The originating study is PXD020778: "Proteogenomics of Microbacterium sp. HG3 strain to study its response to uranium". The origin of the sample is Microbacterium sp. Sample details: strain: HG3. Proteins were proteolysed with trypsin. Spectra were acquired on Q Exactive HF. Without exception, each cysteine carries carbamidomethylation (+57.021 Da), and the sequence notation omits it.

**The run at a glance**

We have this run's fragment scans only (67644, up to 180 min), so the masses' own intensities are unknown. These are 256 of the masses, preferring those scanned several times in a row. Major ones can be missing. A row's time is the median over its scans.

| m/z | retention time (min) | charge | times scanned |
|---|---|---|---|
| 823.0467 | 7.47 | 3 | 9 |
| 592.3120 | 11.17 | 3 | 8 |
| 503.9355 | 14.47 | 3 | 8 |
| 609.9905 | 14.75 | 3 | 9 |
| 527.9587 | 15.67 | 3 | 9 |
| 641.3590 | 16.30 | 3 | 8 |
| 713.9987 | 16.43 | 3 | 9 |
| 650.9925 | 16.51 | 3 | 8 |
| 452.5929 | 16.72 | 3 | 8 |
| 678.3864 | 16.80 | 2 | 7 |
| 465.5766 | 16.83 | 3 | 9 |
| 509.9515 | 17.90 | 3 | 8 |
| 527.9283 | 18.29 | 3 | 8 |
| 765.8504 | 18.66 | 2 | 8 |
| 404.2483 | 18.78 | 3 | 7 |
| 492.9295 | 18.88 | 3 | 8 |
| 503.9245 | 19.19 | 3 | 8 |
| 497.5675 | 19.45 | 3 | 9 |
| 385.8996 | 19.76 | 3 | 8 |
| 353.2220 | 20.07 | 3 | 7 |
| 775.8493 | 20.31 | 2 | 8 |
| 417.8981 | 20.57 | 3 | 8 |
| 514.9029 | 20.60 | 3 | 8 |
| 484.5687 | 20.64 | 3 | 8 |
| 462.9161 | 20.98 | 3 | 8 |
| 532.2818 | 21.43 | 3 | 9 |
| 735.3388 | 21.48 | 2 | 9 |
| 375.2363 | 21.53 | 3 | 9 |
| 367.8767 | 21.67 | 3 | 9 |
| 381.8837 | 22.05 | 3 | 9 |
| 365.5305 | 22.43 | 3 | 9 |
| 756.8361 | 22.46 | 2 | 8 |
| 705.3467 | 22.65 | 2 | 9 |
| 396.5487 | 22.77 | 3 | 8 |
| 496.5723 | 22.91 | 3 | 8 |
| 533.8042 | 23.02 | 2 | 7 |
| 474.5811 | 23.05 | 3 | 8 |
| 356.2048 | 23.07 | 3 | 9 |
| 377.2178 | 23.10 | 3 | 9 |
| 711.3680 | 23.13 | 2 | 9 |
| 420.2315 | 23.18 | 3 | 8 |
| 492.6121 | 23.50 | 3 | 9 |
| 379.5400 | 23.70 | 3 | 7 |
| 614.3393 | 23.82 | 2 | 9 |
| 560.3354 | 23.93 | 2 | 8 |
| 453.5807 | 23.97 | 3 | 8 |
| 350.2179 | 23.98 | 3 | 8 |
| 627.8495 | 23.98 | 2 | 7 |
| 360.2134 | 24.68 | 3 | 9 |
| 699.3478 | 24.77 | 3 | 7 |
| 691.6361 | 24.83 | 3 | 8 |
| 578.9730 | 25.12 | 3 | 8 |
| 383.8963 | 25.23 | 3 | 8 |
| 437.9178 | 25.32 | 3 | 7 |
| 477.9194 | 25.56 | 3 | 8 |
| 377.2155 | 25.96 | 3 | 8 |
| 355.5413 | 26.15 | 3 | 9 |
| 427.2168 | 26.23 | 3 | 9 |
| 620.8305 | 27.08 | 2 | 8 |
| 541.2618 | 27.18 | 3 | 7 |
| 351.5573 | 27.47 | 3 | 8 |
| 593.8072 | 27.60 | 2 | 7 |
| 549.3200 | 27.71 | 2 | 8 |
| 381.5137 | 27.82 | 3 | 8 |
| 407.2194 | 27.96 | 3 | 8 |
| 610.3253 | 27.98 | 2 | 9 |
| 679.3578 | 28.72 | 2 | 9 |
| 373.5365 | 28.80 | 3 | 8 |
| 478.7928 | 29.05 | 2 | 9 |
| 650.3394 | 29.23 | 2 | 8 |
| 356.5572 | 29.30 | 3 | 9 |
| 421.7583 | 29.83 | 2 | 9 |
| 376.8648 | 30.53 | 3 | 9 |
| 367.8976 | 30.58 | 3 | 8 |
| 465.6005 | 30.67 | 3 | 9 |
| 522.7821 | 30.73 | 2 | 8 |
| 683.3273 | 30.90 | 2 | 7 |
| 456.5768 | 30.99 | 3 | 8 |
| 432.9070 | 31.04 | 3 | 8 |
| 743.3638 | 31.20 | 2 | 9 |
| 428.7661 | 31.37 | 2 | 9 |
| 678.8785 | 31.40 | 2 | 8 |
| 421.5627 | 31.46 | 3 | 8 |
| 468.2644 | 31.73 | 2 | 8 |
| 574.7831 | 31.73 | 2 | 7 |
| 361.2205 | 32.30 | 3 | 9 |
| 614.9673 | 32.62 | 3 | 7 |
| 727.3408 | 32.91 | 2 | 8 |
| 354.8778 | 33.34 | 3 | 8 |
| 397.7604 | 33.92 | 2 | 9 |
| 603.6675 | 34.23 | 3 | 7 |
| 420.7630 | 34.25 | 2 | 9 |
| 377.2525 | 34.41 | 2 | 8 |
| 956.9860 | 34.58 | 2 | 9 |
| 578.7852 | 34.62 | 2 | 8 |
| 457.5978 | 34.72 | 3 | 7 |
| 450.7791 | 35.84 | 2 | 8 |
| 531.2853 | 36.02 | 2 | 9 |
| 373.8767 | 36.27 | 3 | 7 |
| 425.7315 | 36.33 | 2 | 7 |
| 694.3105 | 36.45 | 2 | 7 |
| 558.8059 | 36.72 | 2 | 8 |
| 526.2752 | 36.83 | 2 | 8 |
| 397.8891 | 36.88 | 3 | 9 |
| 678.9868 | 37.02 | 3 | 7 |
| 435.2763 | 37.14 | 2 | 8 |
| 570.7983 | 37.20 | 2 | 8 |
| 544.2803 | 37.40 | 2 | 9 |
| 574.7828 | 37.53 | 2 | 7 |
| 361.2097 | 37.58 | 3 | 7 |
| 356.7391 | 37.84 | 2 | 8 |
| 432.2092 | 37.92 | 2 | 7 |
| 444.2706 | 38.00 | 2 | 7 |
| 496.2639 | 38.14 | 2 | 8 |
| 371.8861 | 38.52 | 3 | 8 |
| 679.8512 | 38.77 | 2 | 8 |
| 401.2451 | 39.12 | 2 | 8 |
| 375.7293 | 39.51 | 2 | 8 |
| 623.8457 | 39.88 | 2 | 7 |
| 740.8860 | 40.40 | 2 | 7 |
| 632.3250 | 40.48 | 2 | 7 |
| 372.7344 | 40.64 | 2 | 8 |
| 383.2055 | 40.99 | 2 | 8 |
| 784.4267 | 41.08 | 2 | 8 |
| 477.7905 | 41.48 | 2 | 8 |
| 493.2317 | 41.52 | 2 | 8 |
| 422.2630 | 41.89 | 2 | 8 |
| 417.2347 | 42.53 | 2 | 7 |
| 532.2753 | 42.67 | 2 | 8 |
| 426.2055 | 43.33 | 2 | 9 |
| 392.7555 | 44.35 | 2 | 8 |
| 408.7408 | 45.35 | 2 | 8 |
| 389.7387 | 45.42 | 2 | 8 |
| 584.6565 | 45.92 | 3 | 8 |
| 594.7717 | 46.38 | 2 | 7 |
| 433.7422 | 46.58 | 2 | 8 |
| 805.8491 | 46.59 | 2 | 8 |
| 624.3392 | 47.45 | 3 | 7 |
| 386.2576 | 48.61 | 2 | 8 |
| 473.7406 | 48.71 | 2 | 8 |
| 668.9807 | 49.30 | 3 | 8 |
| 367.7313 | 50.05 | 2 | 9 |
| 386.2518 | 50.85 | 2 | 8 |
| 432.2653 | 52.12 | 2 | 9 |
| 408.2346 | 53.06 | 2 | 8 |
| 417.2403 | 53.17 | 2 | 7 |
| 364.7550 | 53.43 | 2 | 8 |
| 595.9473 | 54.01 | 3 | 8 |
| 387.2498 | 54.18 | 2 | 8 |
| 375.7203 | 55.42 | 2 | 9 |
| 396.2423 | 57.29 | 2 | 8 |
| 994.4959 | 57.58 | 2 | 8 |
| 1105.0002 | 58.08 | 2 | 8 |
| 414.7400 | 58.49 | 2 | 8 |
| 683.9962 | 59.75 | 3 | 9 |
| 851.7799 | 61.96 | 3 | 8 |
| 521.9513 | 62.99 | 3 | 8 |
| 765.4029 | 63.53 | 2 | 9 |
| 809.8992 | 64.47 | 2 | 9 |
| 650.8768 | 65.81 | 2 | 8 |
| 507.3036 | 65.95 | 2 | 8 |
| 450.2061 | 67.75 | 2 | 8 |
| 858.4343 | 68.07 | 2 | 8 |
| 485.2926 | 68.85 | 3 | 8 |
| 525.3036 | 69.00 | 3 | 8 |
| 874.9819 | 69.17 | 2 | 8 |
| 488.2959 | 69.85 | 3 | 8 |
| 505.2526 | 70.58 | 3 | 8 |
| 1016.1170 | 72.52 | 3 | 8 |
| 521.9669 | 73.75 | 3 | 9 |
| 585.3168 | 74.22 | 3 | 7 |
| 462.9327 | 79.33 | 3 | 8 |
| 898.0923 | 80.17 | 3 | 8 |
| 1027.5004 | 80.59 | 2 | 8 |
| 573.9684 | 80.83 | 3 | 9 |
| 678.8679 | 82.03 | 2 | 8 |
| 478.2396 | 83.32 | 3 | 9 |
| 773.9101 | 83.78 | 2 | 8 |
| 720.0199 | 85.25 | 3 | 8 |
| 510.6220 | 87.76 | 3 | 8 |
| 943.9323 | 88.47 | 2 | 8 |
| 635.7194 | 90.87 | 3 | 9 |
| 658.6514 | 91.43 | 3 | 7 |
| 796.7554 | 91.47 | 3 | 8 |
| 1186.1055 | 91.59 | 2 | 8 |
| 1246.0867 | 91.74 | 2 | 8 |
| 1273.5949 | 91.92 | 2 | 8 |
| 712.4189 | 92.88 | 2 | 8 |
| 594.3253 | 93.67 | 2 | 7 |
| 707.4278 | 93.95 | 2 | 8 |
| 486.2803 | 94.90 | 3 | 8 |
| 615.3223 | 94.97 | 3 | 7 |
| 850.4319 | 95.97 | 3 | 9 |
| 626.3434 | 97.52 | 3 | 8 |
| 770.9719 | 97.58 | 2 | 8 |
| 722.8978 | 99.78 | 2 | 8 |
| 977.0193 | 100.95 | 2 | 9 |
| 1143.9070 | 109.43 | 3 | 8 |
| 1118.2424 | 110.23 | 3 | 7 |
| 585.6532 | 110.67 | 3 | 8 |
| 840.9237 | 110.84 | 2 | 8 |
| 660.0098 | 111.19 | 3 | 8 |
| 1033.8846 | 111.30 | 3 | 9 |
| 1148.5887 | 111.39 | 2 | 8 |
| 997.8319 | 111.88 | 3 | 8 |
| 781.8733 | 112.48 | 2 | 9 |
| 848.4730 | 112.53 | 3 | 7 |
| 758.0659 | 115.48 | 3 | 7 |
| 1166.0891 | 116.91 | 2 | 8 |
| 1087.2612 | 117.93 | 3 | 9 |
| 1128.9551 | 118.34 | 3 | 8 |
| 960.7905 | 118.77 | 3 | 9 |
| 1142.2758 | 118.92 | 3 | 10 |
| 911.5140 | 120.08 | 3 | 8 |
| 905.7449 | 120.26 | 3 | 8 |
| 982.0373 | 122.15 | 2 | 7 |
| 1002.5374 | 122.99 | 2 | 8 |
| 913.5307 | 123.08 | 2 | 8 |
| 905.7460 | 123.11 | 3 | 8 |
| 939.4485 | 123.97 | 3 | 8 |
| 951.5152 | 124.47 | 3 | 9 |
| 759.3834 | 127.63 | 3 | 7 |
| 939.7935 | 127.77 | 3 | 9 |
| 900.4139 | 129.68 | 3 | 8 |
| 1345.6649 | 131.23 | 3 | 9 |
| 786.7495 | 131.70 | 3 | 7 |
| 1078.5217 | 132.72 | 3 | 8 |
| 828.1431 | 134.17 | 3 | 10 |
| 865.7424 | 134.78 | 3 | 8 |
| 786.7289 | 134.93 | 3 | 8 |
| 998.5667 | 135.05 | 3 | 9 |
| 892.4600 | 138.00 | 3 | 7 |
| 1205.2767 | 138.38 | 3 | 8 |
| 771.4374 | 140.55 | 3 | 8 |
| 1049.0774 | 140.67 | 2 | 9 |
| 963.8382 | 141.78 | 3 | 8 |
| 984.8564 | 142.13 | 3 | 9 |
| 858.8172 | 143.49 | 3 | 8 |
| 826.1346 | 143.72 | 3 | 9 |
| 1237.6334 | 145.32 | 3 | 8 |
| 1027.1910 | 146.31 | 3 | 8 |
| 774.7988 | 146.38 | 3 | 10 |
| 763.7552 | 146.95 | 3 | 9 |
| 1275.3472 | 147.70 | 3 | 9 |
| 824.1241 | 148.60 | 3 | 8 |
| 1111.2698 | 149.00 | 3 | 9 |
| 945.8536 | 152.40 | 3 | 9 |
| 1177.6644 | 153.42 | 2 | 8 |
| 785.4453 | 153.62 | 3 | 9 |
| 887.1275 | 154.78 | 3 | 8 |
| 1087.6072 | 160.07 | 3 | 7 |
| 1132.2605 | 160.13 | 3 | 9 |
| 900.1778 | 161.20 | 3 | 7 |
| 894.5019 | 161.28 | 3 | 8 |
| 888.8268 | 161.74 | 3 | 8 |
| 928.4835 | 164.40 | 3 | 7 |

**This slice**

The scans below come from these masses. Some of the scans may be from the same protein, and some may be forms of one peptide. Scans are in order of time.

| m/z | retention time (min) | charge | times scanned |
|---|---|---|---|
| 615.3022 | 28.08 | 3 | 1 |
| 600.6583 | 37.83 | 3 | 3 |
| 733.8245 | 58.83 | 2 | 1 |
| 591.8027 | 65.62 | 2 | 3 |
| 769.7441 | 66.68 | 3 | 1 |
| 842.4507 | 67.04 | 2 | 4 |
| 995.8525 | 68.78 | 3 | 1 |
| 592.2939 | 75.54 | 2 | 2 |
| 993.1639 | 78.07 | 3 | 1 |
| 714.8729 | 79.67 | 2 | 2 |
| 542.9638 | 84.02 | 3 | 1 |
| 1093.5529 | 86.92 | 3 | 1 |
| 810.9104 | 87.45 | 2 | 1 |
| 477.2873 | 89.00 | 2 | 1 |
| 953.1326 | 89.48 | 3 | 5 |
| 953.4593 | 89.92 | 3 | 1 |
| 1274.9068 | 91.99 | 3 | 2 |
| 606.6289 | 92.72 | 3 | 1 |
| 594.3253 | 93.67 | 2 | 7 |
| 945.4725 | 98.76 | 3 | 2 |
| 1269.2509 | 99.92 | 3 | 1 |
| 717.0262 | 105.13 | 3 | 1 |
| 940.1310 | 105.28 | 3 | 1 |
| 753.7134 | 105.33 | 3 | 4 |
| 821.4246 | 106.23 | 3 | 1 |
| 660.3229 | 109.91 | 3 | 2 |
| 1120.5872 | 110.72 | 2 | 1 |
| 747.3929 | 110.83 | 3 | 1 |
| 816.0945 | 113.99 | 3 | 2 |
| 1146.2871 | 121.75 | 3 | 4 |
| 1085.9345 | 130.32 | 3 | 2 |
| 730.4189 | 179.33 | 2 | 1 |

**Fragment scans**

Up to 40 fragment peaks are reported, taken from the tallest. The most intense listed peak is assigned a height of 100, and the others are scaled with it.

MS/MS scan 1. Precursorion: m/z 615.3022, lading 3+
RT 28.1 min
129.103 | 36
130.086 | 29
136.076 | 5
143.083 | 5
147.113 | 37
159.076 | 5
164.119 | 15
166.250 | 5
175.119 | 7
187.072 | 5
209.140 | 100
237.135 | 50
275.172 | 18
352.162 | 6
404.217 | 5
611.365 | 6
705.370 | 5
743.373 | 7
Putative peptide: HVDFGEGRVDAVTGEGAK
Confidence: highly likely
Protein: DNA 3'-5' helicase (PWF71_04700, A0AAJ5VD16, Microbacterium maritypicum)
Assignments: 209.140: a2, 237.135: b2, 147.113: y1, 129.103: y1-H2O, 130.086: y1-NH3, 275.172: y3, 352.162: b3, 159.076: int TG, 187.072: int GE, 404.217: y4

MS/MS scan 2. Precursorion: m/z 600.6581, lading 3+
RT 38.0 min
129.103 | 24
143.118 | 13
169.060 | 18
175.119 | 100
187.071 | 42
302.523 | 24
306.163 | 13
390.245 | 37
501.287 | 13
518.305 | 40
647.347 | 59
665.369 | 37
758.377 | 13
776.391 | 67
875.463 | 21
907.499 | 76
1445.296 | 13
Putative peptide: EGLNLRLEVEEQSKR
Confidence: almost certain
Protein: DUF3710 domain-containing protein (F6W70_08860, A0AAD3X549, Microbacterium maritypicum)
Assignments: 175.119: y1, 907.499: b8-H2O, 776.391: y6, 647.347: y5, 187.071: b2, 518.305: y4, 390.245: y3, 665.369: b6-H2O, 875.463: y7, 169.060: b2-H2O, 758.377: y6-H2O

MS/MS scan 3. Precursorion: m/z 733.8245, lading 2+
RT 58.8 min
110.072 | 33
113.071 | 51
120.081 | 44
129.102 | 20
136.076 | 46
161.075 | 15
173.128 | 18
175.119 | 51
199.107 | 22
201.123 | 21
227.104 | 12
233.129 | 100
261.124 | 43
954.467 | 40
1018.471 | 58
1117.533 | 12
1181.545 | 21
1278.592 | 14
Putative peptide: GMPYSEM(ox)AVFYR
Confidence: highly likely
Protein: DNA 3'-5' helicase (PWF71_04700, A0AAJ5VD16, Microbacterium maritypicum)
Assignments: 1018.471: y8, 175.119: y1, 136.076: Y immonium, 120.081: F immonium, 954.467: y8-CH4SO, 1181.545: y9, 161.075: a2, 1278.592: y10, 1117.533: y9-CH4SO

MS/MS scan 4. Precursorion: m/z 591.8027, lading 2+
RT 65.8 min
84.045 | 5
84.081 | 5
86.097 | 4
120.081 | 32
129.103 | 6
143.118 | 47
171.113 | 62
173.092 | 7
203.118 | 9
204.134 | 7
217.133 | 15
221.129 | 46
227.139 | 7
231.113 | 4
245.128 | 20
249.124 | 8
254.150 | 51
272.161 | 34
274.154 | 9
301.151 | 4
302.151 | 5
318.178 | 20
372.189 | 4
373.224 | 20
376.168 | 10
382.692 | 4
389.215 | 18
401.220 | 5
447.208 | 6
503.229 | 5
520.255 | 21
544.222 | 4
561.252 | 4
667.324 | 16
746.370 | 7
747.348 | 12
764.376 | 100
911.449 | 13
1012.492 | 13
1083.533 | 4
Putative peptide: VATFPFMANGK
Confidence: almost certain
Protein: Dihydrolipoyl dehydrogenase (lpdA, A0ACD4B9U1, Microbacterium maritypicum)
Assignments: 764.376: y7, 171.113: b2, 254.150: b3-H2O, 143.118: a2, 221.129: int TF-CO, 272.161: b3, 120.081: F immonium, 520.255: y5, 245.128: int FP, 318.178: y3, 389.215: y4, 667.324: y6, 217.133: int FP-CO, 911.449: y8, 1012.492: y9, 747.348: y7-NH3, 376.168: int PFM, 249.124: int TF, 173.092: int AT, 204.134: y2, 447.208: int PFMA, 129.103: y1-H2O, 401.220: b4-H2O, 503.229: y5-NH3, 84.081: K-NH3 immonium, 372.189: y4-NH3, 231.113: int TF-H2O, 382.692: y7^2, 561.252: int PFMAN, 1083.533: y10, 301.151: y3-NH3

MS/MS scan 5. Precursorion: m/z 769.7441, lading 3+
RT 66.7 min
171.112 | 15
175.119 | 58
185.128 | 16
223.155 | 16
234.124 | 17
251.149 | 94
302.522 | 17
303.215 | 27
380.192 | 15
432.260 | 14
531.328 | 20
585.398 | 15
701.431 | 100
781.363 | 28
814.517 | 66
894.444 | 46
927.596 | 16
Putative peptide: LHEAMGAAIDQDGALIGIVEKR
Confidence: almost certain
Assignments: 701.431: y6, 251.149: b2, 814.517: y7, 175.119: y1, 894.444: b9, 781.363: b8, 303.215: y2, 531.328: y4, 927.596: y8, 223.155: a2, 185.128: int AI, 380.192: b3, 171.112: int IG, 432.260: y3

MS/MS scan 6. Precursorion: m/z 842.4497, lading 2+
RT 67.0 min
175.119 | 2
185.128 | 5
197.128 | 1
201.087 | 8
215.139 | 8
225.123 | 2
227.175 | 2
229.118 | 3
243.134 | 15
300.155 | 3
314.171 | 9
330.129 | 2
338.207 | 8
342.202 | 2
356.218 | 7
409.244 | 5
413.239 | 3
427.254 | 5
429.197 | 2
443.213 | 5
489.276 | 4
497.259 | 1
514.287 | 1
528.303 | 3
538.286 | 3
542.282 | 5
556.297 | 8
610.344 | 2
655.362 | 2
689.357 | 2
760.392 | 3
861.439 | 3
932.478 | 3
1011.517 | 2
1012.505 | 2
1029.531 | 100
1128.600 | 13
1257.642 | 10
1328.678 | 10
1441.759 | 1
Putative peptide: ELLAEVPATAAEGSGLR
Confidence: almost certain
Protein: DUF3710 domain-containing protein (F6W70_08860, A0AAD3X549, Microbacterium maritypicum)
Assignments: 1029.531: y11, 243.134: b2, 1128.600: y12, 1257.642: y13, 1328.678: y14, 314.171: int LAE, 215.139: a2, 201.087: int AE, 556.297: b5, 338.207: b3-H2O, 356.218: b3, 409.244: b4-H2O, 185.128: int LA, 427.254: b4, 489.276: y5, 300.155: int AEV, 861.439: y9, 538.286: b5-H2O, 760.392: y8, 229.118: int EV, 413.239: int LAEV, 932.478: y10, 528.303: a5, 689.357: y7, 655.362: b6, 225.123: b2-H2O, 1011.517: y11-H2O, 175.119: y1, 1012.505: y11-NH3, 227.175: int LL, 1441.759: y15, 197.128: int VP

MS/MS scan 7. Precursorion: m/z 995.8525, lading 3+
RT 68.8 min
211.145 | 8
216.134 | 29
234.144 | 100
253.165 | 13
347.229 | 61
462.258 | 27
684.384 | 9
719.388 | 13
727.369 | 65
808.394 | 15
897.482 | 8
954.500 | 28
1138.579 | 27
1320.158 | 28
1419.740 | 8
Putative peptide: LRAEAADLGGPSPLVSFRDSPESGIDISK via the M+1 peak
Confidence: more likely than not
Competing matches: LRAEAADLGGASPLVNFRDSPESGIDISK (less likely)
Different peptides fit this precursor.
Assignments for the first candidate: 234.144: y2, 727.369: b7, 347.229: y3, 216.134: y2-H2O, 954.500: b10, 1138.579: b12, 462.258: y4, 719.388: y7, 253.165: b2-NH3, 897.482: b9, 1419.740: b28^2, 211.145: int PL

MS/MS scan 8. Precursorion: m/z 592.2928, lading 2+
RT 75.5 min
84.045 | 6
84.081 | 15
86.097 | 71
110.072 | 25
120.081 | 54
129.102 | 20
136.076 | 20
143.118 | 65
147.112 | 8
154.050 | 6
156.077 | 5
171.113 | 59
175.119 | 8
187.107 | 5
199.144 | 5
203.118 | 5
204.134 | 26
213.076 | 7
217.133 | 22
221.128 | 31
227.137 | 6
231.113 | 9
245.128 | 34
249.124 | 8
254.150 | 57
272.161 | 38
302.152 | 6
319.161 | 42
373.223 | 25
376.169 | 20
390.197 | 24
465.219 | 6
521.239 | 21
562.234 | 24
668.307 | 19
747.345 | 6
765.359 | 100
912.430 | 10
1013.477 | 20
Compared with scan 4, this peptide measures about 0.98 Da heavier. The peaks in common include that scan's b2, b3 and y2. Shifted by that mass: that scan's y3 to 319.161, y4 to 390.197, y5 to 521.239, y6 to 668.307, y7 to 765.359.
Putative peptide: VATFPFMAN(deam)GK
Confidence: almost certain
Protein: Dihydrolipoyl dehydrogenase (lpdA, A0ACD4B9U1, Microbacterium maritypicum)
Assignments: 765.359: y7, 143.118: a2, 171.113: b2, 254.150: b3-H2O, 120.081: F immonium, 319.161: y3, 272.161: b3, 245.128: int FP, 221.128: int TF-CO, 204.134: y2, 390.197: y4, 562.234: int PFMAN(deam), 217.133: int FP-CO, 521.239: y5, 1013.477: y9, 129.102: y1-H2O, 376.169: int PFM, 668.307: y6, 84.081: K-NH3 immonium, 912.430: y8, 231.113: int TF-H2O, 147.112: y1, 249.124: int TF, 187.107: y2-NH3

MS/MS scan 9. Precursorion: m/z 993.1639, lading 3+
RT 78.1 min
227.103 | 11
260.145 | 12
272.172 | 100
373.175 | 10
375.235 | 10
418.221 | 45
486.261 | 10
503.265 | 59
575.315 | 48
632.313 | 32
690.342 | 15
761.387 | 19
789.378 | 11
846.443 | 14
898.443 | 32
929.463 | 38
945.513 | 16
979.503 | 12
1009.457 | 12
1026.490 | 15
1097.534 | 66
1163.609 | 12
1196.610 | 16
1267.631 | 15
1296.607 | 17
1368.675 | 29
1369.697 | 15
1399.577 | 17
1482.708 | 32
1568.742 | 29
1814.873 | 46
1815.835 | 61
Putative peptide: GSMKVETLVFAPEGYTAVAQHADAELSR
Confidence: almost certain
Assignments: 1097.534: y10, 503.265: b5, 575.315: y5, 1814.873: y17, 632.313: b6, 898.443: y8, 1368.675: y13, 761.387: y7, 1196.610: y11, 945.513: b9, 1026.490: y9, 690.342: y6, 1267.631: y12, 846.443: b8, 260.145: int MK, 1009.457: y9-NH3, 1163.609: b11, 227.103: int PE, 486.261: y4-H2O, 375.235: y3

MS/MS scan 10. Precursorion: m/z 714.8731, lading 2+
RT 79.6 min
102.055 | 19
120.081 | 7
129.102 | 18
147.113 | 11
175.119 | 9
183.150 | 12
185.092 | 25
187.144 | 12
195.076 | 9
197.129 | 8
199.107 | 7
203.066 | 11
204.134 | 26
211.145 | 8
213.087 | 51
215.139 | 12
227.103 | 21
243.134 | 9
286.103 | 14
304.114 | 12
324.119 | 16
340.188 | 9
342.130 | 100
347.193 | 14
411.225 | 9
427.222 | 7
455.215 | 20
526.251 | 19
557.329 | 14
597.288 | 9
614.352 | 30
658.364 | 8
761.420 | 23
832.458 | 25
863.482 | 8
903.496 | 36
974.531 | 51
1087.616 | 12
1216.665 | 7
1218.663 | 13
Putative peptide: DPELAAAFGPIAEK
Confidence: almost certain
Assignments: 342.130: b3, 974.531: y10, 213.087: b2, 903.496: y9, 614.352: y6, 185.092: a2, 832.458: y8, 761.420: y7, 227.103: int PE, 455.215: b4, 526.251: b5, 102.055: E immonium, 129.102: y1-H2O, 324.119: b3-H2O, 557.329: y5, 347.193: y3, 215.139: int EL-CO, 1087.616: y11, 183.150: int PI-CO, 147.113: y1, 597.288: b6, 411.225: int PELA, 195.076: b2-H2O, 340.188: int PEL, 243.134: int EL, 211.145: int PI, 427.222: a4, 199.107: int PE-CO, 1216.665: y12, 120.081: F immonium

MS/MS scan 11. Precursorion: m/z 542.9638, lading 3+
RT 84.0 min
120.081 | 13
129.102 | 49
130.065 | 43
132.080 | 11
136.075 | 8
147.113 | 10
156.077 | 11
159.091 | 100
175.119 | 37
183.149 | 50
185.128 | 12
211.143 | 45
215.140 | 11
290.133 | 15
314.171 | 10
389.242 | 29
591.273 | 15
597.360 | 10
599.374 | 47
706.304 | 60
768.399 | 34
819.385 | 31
Putative peptide: LAELVAPLIDDETAR via the M+1 peak
Confidence: almost certain
Assignments: 706.304: y6, 175.119: y1, 819.385: y7, 591.273: y5, 185.128: b2, 597.360: b6, 314.171: b3

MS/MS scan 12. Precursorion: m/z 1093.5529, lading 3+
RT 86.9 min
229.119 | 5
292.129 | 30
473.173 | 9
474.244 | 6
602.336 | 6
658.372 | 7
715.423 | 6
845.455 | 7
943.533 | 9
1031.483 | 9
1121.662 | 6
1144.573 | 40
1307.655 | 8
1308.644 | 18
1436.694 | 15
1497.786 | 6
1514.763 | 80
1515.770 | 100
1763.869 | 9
Putative peptide: KSTLEVEDEIYQVEVPMEDVVEIKNGQR via the M+2 peak
Confidence: more likely than not
Competing matches: KSTLEVEDEIYQ(deam)VEVPMEDVVEIKNGQR via the M+1 peak (less likely)
The 1 Da shift has two readings: isotope or deamidation.
Assignments for the first candidate: 1515.770: y13 13C, 1514.763: y13, 1144.573: b10, 292.129: int YQ, 473.173: int PMED, 1031.483: b9, 943.533: y8, 1307.655: b11, 658.372: b6, 474.244: y4, 602.336: y5, 715.423: y6, 229.119: int EV

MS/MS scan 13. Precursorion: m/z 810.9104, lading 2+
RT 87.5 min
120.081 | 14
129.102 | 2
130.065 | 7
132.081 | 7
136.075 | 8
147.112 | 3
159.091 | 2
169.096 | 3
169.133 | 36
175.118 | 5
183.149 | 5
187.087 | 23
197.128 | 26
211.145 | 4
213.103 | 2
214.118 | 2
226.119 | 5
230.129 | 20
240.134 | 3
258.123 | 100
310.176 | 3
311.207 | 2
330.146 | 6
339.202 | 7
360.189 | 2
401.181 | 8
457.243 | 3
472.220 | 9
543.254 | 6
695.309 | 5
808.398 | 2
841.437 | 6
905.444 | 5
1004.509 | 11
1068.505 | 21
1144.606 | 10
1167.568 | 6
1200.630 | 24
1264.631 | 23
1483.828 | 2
Putative peptide: AWVPVYSTM(ox)IFYK
Confidence: almost certain
Protein: Large exoprotein (MLI01_13910, A0A4Y4B4D8, Microbacterium maritypicum)
Assignments: 258.123: b2, 169.133: int VP-CO, 197.128: int VP, 1200.630: y10-CH4SO, 1264.631: y10, 1068.505: y8, 230.129: a2, 120.081: F immonium, 1004.509: y8-CH4SO, 136.075: Y immonium, 1167.568: y9, 905.444: y7, 695.309: int PVYSTM(ox), 457.243: y3, 310.176: y2, 147.112: y1, 360.189: int PVY, 159.091: W immonium, 129.102: y1-H2O

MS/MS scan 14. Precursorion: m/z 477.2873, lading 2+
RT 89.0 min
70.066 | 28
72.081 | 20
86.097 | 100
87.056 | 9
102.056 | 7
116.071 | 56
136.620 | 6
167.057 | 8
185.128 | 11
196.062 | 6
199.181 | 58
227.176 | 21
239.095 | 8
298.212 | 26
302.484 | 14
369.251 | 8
Putative peptide: LLAILAENP
Confidence: highly likely
Assignments: 86.097: L/I immonium, 199.181: a2, 116.071: y1, 70.066: P immonium, 298.212: b3, 227.176: b2, 185.128: int LA, 87.056: N immonium, 369.251: int AILA, 102.056: E immonium

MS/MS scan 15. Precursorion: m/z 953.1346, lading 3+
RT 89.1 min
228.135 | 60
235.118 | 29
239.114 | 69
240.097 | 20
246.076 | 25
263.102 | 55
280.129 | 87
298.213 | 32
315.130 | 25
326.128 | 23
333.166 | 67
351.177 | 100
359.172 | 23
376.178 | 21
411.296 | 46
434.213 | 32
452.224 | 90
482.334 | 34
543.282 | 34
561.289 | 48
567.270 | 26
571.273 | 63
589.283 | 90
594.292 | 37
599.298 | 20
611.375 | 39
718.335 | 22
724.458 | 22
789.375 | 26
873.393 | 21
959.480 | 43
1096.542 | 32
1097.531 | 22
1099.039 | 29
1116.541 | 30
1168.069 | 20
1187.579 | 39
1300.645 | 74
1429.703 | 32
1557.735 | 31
Putative peptide: NVHTHPTLSEALQEGFHGLAGHMINF
Confidence: almost certain
Protein: Dihydrolipoyl dehydrogenase (lpdA, A0ACD4B9U1, Microbacterium maritypicum)
Assignments: 351.177: b3, 589.283: b5, 452.224: b4, 280.129: y2, 239.114: int HT, 333.166: b3-H2O, 571.273: b5-H2O, 228.135: int IN, 263.102: y2-NH3, 561.289: a5, 959.480: y9, 1187.579: b11, 594.292: b11^2, 434.213: b4-H2O, 1096.542: y10, 1116.541: b10, 235.118: int HP, 1099.039: b21^2, 789.375: y7, 315.130: int QEG, 359.172: int MIN, 326.128: int GHM, 718.335: y6, 599.298: int PTLSEA

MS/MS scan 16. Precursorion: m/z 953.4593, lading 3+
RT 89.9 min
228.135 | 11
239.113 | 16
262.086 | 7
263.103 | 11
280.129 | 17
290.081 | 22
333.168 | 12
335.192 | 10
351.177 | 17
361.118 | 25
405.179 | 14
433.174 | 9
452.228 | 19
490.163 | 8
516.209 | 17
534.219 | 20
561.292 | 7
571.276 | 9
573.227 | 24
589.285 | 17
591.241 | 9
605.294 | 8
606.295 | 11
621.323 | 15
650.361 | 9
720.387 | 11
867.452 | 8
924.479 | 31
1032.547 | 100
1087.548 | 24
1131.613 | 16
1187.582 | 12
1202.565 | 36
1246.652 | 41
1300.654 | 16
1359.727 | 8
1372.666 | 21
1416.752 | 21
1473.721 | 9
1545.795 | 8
Putative peptide: NVHTHPTLSEALQ(deam)EGFHGLAGHMINF
Confidence: about even
Competing matches: NVHTHPTLSEALQEGFHGLAGHMINF via the M+1 peak (less likely)
The 1 Da shift has two readings: isotope or deamidation.
Protein: Dihydrolipoyl dehydrogenase (lpdA, A0ACD4B9U1, Microbacterium maritypicum), if the peptide is right
Assignments for the first candidate: 1372.666: y25^2, 452.228: b4, 280.129: y2, 589.285: b5, 351.177: b3, 1300.654: b12, 333.168: b3-H2O, 1187.582: b11, 263.103: y2-NH3, 571.276: b5-H2O, 561.292: a5

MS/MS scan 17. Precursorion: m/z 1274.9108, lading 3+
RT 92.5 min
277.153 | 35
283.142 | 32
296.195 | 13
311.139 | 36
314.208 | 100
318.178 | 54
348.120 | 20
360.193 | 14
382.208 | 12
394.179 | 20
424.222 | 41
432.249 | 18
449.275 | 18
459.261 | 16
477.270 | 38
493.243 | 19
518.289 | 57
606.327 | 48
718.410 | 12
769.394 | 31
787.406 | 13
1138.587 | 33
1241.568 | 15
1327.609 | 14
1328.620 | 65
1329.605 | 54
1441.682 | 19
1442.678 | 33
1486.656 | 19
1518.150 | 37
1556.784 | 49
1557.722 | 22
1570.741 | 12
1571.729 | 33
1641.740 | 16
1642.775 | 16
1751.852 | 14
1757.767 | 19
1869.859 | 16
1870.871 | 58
Putative peptide: TVLYFYPAAM(ox)TPGCTTEACDFRDSISSLQGAGYR via the M+1 peak
Confidence: about even
Assignments: 314.208: b3, 1556.784: y14, 606.327: b5-H2O, 424.222: int LYF, 477.270: b4, 1138.587: y11, 769.394: b6-H2O, 449.275: a4, 1641.740: b29-NH3^2, 459.261: b4-H2O, 787.406: b6, 296.195: b3-H2O

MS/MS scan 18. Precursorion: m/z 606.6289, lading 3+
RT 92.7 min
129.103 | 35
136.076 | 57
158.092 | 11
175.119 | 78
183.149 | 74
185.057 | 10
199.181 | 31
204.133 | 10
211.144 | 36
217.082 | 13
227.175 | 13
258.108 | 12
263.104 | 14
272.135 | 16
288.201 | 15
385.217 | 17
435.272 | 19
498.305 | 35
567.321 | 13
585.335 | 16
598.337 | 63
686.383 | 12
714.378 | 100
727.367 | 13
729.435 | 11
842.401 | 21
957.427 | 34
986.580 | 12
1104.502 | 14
Putative peptide: RDLISEFDDEYFLR
Confidence: almost certain
Assignments: 714.378: b6, 175.119: y1, 598.337: y4, 136.076: Y immonium, 498.305: b4, 957.427: y7, 199.181: int LI-CO, 842.401: y6, 435.272: y3, 385.217: b3, 272.135: b2, 585.335: b5, 288.201: y2, 263.104: int FD, 1104.502: y8, 727.367: y5, 217.082: int SE, 227.175: int LI, 567.321: b5-H2O, 686.383: a6, 158.092: y1-NH3

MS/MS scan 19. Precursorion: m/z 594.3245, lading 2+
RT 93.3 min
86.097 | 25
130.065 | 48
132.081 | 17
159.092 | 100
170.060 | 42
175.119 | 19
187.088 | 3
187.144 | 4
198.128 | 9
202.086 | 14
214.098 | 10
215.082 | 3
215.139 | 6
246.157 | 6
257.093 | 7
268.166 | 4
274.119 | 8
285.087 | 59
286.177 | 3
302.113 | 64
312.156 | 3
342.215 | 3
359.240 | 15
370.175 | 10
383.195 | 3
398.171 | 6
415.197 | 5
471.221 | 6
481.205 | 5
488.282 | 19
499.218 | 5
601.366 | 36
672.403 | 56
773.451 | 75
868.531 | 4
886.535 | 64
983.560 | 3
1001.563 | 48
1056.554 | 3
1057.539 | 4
Putative peptide: WDLTALELAR
Confidence: almost certain
Protein: Dihydrolipoyl dehydrogenase (lpdA, A0ACD4B9U1, Microbacterium maritypicum)
Assignments: 159.092: W immonium, 773.451: y7, 302.113: b2, 886.535: y8, 672.403: y6, 1001.563: y9, 601.366: y5, 86.097: L/I immonium, 175.119: y1, 488.282: y4, 359.240: y3, 274.119: a2, 215.139: int LT, 246.157: y2, 415.197: b3, 187.144: int LT-CO, 268.166: int LTA-H2O, 868.531: y8-H2O, 983.560: y9-H2O, 342.215: y3-NH3, 286.177: int LTA

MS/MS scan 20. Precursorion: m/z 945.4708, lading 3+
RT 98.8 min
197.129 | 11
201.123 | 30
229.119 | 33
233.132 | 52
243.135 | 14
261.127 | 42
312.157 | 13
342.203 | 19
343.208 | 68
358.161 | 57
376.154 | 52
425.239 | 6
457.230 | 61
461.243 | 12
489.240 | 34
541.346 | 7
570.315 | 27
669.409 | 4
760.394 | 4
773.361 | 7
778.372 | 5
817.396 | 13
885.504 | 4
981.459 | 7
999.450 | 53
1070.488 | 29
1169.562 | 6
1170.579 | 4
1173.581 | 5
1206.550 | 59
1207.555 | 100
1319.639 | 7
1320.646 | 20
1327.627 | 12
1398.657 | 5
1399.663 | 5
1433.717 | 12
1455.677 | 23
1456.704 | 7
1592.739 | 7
Putative peptide: M(ox)LDLIDELSPVHGASAVAPEWEDPAR
Confidence: highly likely
Assignments: 343.208: y3, 457.230: int DLID, 358.161: int IDE, 999.450: y8, 376.154: b3, 233.132: a2, 261.127: b2, 489.240: b4, 229.119: int LD, 201.123: int LS, 1070.488: y9, 1455.677: y14, 342.203: int LDL, 243.135: int EL, 312.157: b3-CH4SO, 461.243: a4, 1327.627: y12, 197.129: b2-CH4SO, 981.459: y8-H2O, 1592.739: y15, 773.361: y6, 1169.562: y10, 425.239: b4-CH4SO, 1173.581: y22^2, 1399.663: y13 13C, 1398.657: y13

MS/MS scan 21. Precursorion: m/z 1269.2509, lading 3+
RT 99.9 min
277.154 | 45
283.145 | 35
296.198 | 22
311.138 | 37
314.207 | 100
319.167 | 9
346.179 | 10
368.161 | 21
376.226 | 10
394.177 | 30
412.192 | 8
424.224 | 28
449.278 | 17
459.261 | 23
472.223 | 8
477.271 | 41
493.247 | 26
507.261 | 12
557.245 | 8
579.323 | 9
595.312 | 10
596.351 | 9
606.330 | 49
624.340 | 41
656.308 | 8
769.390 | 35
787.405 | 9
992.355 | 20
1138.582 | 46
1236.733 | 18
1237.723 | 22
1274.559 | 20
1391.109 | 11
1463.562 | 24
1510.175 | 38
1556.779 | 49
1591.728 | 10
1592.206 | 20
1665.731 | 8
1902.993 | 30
Putative peptide: TVLYFYPAAMTPGCTTEACDFRDSISSLQGAGYR
Confidence: about even
Assignments: 314.207: b3, 1556.779: y14, 606.330: b5-H2O, 1138.582: y11, 277.154: int LY, 624.340: b5, 477.271: b4, 1510.175: y28^2, 311.138: int YF, 283.145: int YF-CO, 769.390: b6-H2O, 424.224: int LYF, 459.261: b4-H2O, 296.198: b3-H2O, 1274.559: y23^2, 449.278: a4, 376.226: int VLY, 787.405: b6, 472.223: int PAAMT

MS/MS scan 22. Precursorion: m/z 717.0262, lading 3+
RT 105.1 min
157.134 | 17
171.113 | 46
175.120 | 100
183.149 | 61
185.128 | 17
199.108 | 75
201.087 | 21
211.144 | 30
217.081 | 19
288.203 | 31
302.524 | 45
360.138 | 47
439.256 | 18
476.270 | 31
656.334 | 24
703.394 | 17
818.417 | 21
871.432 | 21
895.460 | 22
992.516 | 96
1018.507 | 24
Putative peptide: (ac)-TTDMIDPLVEPPAAPPTADR
Confidence: highly likely
Assignments: 175.120: y1, 992.516: y10, 360.138: b3, 656.334: y6, 895.460: y9, 439.256: int IDPL

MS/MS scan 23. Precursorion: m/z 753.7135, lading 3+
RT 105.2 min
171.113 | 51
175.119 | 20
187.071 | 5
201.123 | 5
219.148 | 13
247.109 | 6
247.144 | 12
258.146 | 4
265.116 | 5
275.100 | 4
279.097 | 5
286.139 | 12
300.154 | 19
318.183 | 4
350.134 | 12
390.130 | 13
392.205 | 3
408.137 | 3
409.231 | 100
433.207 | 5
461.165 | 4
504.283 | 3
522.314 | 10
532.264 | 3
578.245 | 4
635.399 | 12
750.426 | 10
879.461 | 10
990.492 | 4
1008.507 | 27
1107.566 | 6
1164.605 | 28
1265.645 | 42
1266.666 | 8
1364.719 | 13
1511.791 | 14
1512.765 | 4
Putative peptide: GLEYDAVFVTGVEEDLIPHR
Confidence: almost certain
Protein: DNA 3'-5' helicase (PWF71_04700, A0AAJ5VD16, Microbacterium maritypicum)
Assignments: 409.231: y3, 171.113: b2, 1265.645: y11, 1164.605: y10, 1008.507: y8, 175.119: y1, 300.154: b3, 1511.791: y13, 1364.719: y12, 219.148: int VF-CO, 390.130: int EYD-H2O, 350.134: int YDA, 635.399: y5, 286.139: int DAV, 247.144: int VF, 879.461: y7, 750.426: y6, 522.314: y4, 1107.566: y9, 279.097: int YD, 187.071: int DA, 433.207: int DAVF, 201.123: int VT, 578.245: b5, 990.492: y8-H2O, 258.146: int VTG, 318.183: int AVF, 392.205: y3-NH3, 408.137: int EYD

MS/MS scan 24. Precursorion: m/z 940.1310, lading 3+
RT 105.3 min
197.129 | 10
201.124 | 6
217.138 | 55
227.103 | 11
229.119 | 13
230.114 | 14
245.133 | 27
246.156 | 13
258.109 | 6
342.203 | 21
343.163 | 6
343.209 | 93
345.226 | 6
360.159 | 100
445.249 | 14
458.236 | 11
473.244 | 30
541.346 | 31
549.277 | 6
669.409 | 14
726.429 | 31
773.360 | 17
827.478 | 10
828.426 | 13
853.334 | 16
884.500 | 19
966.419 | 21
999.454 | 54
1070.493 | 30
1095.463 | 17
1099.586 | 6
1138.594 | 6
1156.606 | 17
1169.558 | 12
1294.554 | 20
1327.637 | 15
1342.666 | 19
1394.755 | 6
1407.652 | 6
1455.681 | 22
Against scan 20, this peptide measures about 16.02 Da lighter. Shared peaks include that scan's y3, y6, y8, y9, y10, y12 and y14.
Putative peptide: MLDLIDELSPVHGASAVAPEWEDPAR
Confidence: highly likely
Assignments: 360.159: b3, 343.209: y3, 217.138: a2, 999.454: y8, 473.244: b4, 1070.493: y9, 245.133: b2, 1455.681: y14, 342.203: int LDL, 773.360: y6, 1327.637: y12, 445.249: a4, 230.114: int ASA, 246.156: y2, 229.119: int LD, 1169.558: y10, 227.103: int PE, 458.236: y4, 197.129: int PV, 549.277: int PVHGAS, 201.124: int LS

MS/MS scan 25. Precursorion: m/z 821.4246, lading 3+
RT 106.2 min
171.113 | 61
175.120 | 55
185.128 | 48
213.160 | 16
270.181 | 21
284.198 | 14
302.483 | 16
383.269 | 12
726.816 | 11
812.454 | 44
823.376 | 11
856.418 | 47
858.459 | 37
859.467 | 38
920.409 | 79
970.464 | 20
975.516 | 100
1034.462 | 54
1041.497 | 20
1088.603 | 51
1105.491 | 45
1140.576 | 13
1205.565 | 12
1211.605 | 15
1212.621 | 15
Putative peptide: AEIKDALAYLVAVANPADEM(ox)SVR
Confidence: highly likely
Protein: DNA 3'-5' helicase (PWF71_04700, A0AAJ5VD16, Microbacterium maritypicum)
Assignments: 975.516: b9, 920.409: y8, 171.113: int VA, 175.120: y1, 1034.462: y9, 1088.603: b10, 185.128: int AL, 856.418: y8-CH4SO, 1105.491: y10, 812.454: b8, 270.181: int VAV, 970.464: y9-CH4SO, 1041.497: y10-CH4SO, 213.160: int LV, 1211.605: y12-CH4SO, 284.198: int LVA, 383.269: int LVAV

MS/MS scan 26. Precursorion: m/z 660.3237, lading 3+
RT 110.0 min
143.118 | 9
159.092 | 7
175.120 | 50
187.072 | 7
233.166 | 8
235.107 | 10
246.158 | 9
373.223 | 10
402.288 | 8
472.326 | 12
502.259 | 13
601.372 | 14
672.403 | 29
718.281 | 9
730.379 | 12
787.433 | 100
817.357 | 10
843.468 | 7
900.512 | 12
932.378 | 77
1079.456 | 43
Putative peptide: DDRAEMVDFIDAELLAR
Confidence: almost certain
Assignments: 787.433: y7, 932.378: b8, 175.120: y1, 1079.456: b9, 672.403: y6, 601.372: y5, 900.512: y8, 472.326: y4, 817.357: b7, 246.158: y2, 718.281: b6, 187.072: int DA

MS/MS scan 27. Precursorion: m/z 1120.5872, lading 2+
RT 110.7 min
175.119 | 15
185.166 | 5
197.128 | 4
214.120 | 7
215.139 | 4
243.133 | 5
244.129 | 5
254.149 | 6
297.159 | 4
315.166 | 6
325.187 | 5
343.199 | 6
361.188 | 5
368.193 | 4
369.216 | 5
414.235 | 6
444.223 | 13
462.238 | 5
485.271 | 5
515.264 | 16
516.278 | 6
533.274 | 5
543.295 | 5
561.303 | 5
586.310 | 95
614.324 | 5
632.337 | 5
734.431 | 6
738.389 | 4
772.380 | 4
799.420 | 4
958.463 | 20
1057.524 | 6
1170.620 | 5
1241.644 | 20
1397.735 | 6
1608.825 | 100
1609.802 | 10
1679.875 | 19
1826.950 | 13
Putative peptide: VTAAAFAPNGVALVWADPWQR
Confidence: almost certain
Assignments: 1608.825: y14, 586.310: y4, 958.463: y7, 1241.644: y10, 1679.875: y15, 175.119: y1, 1826.950: y16, 214.120: int AAA, 414.235: b5, 343.199: b4, 315.166: int TAAA, 1057.524: y8, 1397.735: y12, 254.149: b3-H2O, 632.337: b7, 325.187: b4-H2O, 543.295: b6-H2O, 1170.620: y9, 561.303: b6, 361.188: int AAAF, 244.129: int TAA, 614.324: b7-H2O, 368.193: int PNGV, 772.380: y6

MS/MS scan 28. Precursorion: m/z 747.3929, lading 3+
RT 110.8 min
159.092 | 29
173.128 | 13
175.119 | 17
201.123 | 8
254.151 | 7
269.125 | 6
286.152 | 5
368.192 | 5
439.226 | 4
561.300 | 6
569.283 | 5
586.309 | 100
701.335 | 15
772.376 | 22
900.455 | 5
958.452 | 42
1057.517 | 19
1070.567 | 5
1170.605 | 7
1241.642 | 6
Same neutral mass as scan 27, in a different charge state and at about the same time. Recurring here: scan 27's b6, y1, y4, y6, y7, y8, y9 and y10.
Putative peptide: VTAAAFAPNGVALVWADPWQR
Confidence: almost certain
Assignments: 586.309: y4, 958.452: y7, 159.092: W immonium, 772.376: y6, 1057.517: y8, 175.119: y1, 701.335: y5, 173.128: a2, 201.123: b2, 1170.605: y9, 254.151: b3-H2O, 561.300: b6, 269.125: int PNG, 1241.642: y10, 286.152: y2-NH3, 1070.567: b12, 368.192: int PNGV, 900.455: b10, 569.283: y4-NH3, 439.226: int PNGVA

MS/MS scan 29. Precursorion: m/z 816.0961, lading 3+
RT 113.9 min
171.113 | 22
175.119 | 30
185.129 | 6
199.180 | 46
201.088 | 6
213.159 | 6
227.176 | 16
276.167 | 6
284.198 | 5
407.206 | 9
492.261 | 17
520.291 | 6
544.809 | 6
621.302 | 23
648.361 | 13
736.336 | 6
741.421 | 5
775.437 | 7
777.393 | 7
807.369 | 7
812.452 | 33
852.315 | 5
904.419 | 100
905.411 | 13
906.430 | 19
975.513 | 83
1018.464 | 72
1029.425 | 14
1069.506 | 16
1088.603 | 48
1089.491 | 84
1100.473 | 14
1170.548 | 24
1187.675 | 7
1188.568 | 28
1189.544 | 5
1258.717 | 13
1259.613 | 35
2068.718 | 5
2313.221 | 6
Relative to scan 25, this peptide measures about 15.99 Da lighter. The peaks in common include scan 25's b8, b9, b10 and y1. Shifted by that mass: that scan's y8 to 904.419, y9 to 1018.464, y10 to 1089.491.
Putative peptide: AEIKDALAYLVAVANPADEMSVR
Confidence: more likely than not
Competing matches: AEIKDALAYLVAVANPADEM(ox)AVR (less likely)
Different peptides fit this precursor.
Protein: DNA 3'-5' helicase (PWF71_04700, A0AAJ5VD16, Microbacterium maritypicum), if the peptide is right
Assignments for the first candidate: 904.419: y8, 1089.491: y10, 975.513: b9, 1018.464: y9, 1088.603: b10, 1259.613: y12, 812.452: b8, 175.119: y1, 1188.568: y11, 1170.548: y11-H2O, 621.302: y5, 171.113: int VA, 492.261: y4, 1258.717: b12, 1187.675: b11, 807.369: y7, 213.159: int LV, 736.336: y6, 201.088: b2, 544.809: b10^2, 185.129: int AL, 741.421: b7, 284.198: int LVA

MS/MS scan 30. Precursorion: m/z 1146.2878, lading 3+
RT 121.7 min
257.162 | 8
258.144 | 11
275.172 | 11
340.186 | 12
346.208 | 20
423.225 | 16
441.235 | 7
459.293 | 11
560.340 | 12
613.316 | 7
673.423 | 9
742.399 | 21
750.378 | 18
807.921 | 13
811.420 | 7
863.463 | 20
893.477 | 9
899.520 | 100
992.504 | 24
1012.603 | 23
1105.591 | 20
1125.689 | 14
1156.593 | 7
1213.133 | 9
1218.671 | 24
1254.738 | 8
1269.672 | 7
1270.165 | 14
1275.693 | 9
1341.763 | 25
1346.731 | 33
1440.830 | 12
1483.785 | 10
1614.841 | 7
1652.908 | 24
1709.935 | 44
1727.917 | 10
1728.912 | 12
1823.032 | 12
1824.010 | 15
Putative peptide: LIADAEHLELIGAHMIGPDVSELLPELTLAQK
Confidence: almost certain
Protein: Dihydrolipoyl dehydrogenase (lpdA, A0ACD4B9U1, Microbacterium maritypicum)
Assignments: 899.520: y8, 1709.935: y16, 1346.731: b13, 1341.763: y12, 1218.671: b11, 992.504: b9, 1652.908: y15, 1012.603: y9, 742.399: b14^2, 346.208: y3, 1105.591: b10, 863.463: b8, 750.378: b7, 423.225: b8-H2O^2, 1270.165: b24^2 13C, 1125.689: y10, 807.921: b15^2, 560.340: y5, 340.186: int LPE, 1440.830: y13, 1823.032: y17, 1728.912: b16 13C, 459.293: y4, 275.172: y2, 258.144: y2-NH3, 1483.785: b14, 1727.917: b16, 1275.693: b12, 673.423: y6, 1213.133: b23^2, 1254.738: y11, 257.162: y2-H2O, 1156.593: b22^2, 1614.841: b15, 1269.672: b24^2, 441.235: int PELT, 613.316: b6

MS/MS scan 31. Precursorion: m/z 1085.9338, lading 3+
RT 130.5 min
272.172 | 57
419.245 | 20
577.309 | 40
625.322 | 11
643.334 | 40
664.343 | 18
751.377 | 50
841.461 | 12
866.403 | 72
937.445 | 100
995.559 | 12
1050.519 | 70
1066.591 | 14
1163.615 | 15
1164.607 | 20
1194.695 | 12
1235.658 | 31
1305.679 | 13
Putative peptide: no peptide assigned
Seems to contain ions of: LTEEAVVVIPADRTEVLLAALLADSSGTFPR [z=3] - 272.172: y2, 577.309: y5, 643.334: b6, 664.343: y6, 751.377: y7, 841.461: b8, 866.403: y8, 1050.519: y10, 1305.679: y13

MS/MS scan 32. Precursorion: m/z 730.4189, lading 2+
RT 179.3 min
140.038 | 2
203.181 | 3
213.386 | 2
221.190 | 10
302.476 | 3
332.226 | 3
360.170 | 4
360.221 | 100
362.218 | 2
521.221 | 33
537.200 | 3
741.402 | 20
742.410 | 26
Putative peptide: no confident match

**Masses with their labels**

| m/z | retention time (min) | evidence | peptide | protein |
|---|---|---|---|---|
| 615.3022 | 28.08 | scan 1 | HVDFGEGRVDAVTGEGAK | DNA 3'-5' helicase (A0AAJ5VD16) |
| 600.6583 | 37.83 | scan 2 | EGLNLRLEVEEQSKR | DUF3710 domain-containing protein (A0AAD3X549) |
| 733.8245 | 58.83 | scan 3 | GMPYSEM(ox)AVFYR | DNA 3'-5' helicase (A0AAJ5VD16) |
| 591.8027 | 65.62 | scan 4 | VATFPFMANGK | lpdA |
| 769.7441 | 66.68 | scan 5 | LHEAMGAAIDQDGALIGIVEKR | - |
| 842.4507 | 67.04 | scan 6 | ELLAEVPATAAEGSGLR | DUF3710 domain-containing protein (A0AAD3X549) |
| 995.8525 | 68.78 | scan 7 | LRAEAADLGGPSPLVSFRDSPESGIDISK via the M+1 peak (uncertain) | - |
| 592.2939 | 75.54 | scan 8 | VATFPFMAN(deam)GK | lpdA |
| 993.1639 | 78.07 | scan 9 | GSMKVETLVFAPEGYTAVAQHADAELSR | - |
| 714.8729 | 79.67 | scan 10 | DPELAAAFGPIAEK | - |
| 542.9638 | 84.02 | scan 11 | LAELVAPLIDDETAR via the M+1 peak | - |
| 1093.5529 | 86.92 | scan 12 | KSTLEVEDEIYQVEVPMEDVVEIKNGQR via the M+2 peak (uncertain) | - |
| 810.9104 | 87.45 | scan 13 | AWVPVYSTM(ox)IFYK | Large exoprotein (A0A4Y4B4D8) |
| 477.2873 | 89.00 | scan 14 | LLAILAENP | - |
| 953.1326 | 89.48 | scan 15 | NVHTHPTLSEALQEGFHGLAGHMINF | lpdA |
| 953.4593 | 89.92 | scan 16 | NVHTHPTLSEALQ(deam)EGFHGLAGHMINF (only a guess) | lpdA, if the peptide is right |
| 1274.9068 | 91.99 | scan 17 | TVLYFYPAAM(ox)TPGCTTEACDFRDSISSLQGAGYR via the M+1 peak (uncertain) | - |
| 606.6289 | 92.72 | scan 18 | RDLISEFDDEYFLR | - |
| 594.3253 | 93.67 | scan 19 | WDLTALELAR | lpdA |
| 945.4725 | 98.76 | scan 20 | M(ox)LDLIDELSPVHGASAVAPEWEDPAR | - |
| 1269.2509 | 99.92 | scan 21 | TVLYFYPAAMTPGCTTEACDFRDSISSLQGAGYR (uncertain) | - |
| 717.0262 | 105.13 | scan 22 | (ac)-TTDMIDPLVEPPAAPPTADR | - |
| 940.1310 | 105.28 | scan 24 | MLDLIDELSPVHGASAVAPEWEDPAR | - |
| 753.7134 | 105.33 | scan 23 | GLEYDAVFVTGVEEDLIPHR | DNA 3'-5' helicase (A0AAJ5VD16) |
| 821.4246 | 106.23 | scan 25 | AEIKDALAYLVAVANPADEM(ox)SVR | DNA 3'-5' helicase (A0AAJ5VD16) |
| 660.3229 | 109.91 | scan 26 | DDRAEMVDFIDAELLAR | - |
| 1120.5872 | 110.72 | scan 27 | VTAAAFAPNGVALVWADPWQR | - |
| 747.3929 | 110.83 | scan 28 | VTAAAFAPNGVALVWADPWQR | - |
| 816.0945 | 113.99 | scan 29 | AEIKDALAYLVAVANPADEMSVR (uncertain) | DNA 3'-5' helicase (A0AAJ5VD16), if the peptide is right |
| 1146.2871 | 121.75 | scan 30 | LIADAEHLELIGAHMIGPDVSELLPELTLAQK | lpdA |
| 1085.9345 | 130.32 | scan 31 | unlabelled | - |
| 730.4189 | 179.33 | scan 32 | unlabelled | - |

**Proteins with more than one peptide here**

- Scans 1, 3, 23 and 25: 4 peptides of DNA 3'-5' helicase (PWF71_04700, A0AAJ5VD16, Microbacterium maritypicum). These scans cover residues 399-410, 441-463, 623-642 and 782-799 of its 824 residues. Scan 29 may belong here too.
- Scans 2 and 6: 2 peptides of DUF3710 domain-containing protein (F6W70_08860, A0AAD3X549, Microbacterium maritypicum). These scans cover residues 45-59 and 114-130 of its 195 residues.
- Scans 4, 8, 15, 19 and 30: 4 peptides of Dihydrolipoyl dehydrogenase (lpdA, A0ACD4B9U1, Microbacterium maritypicum). These scans cover residues 375-385 and 398-465 of its 465 residues. Scan 16 may belong here too.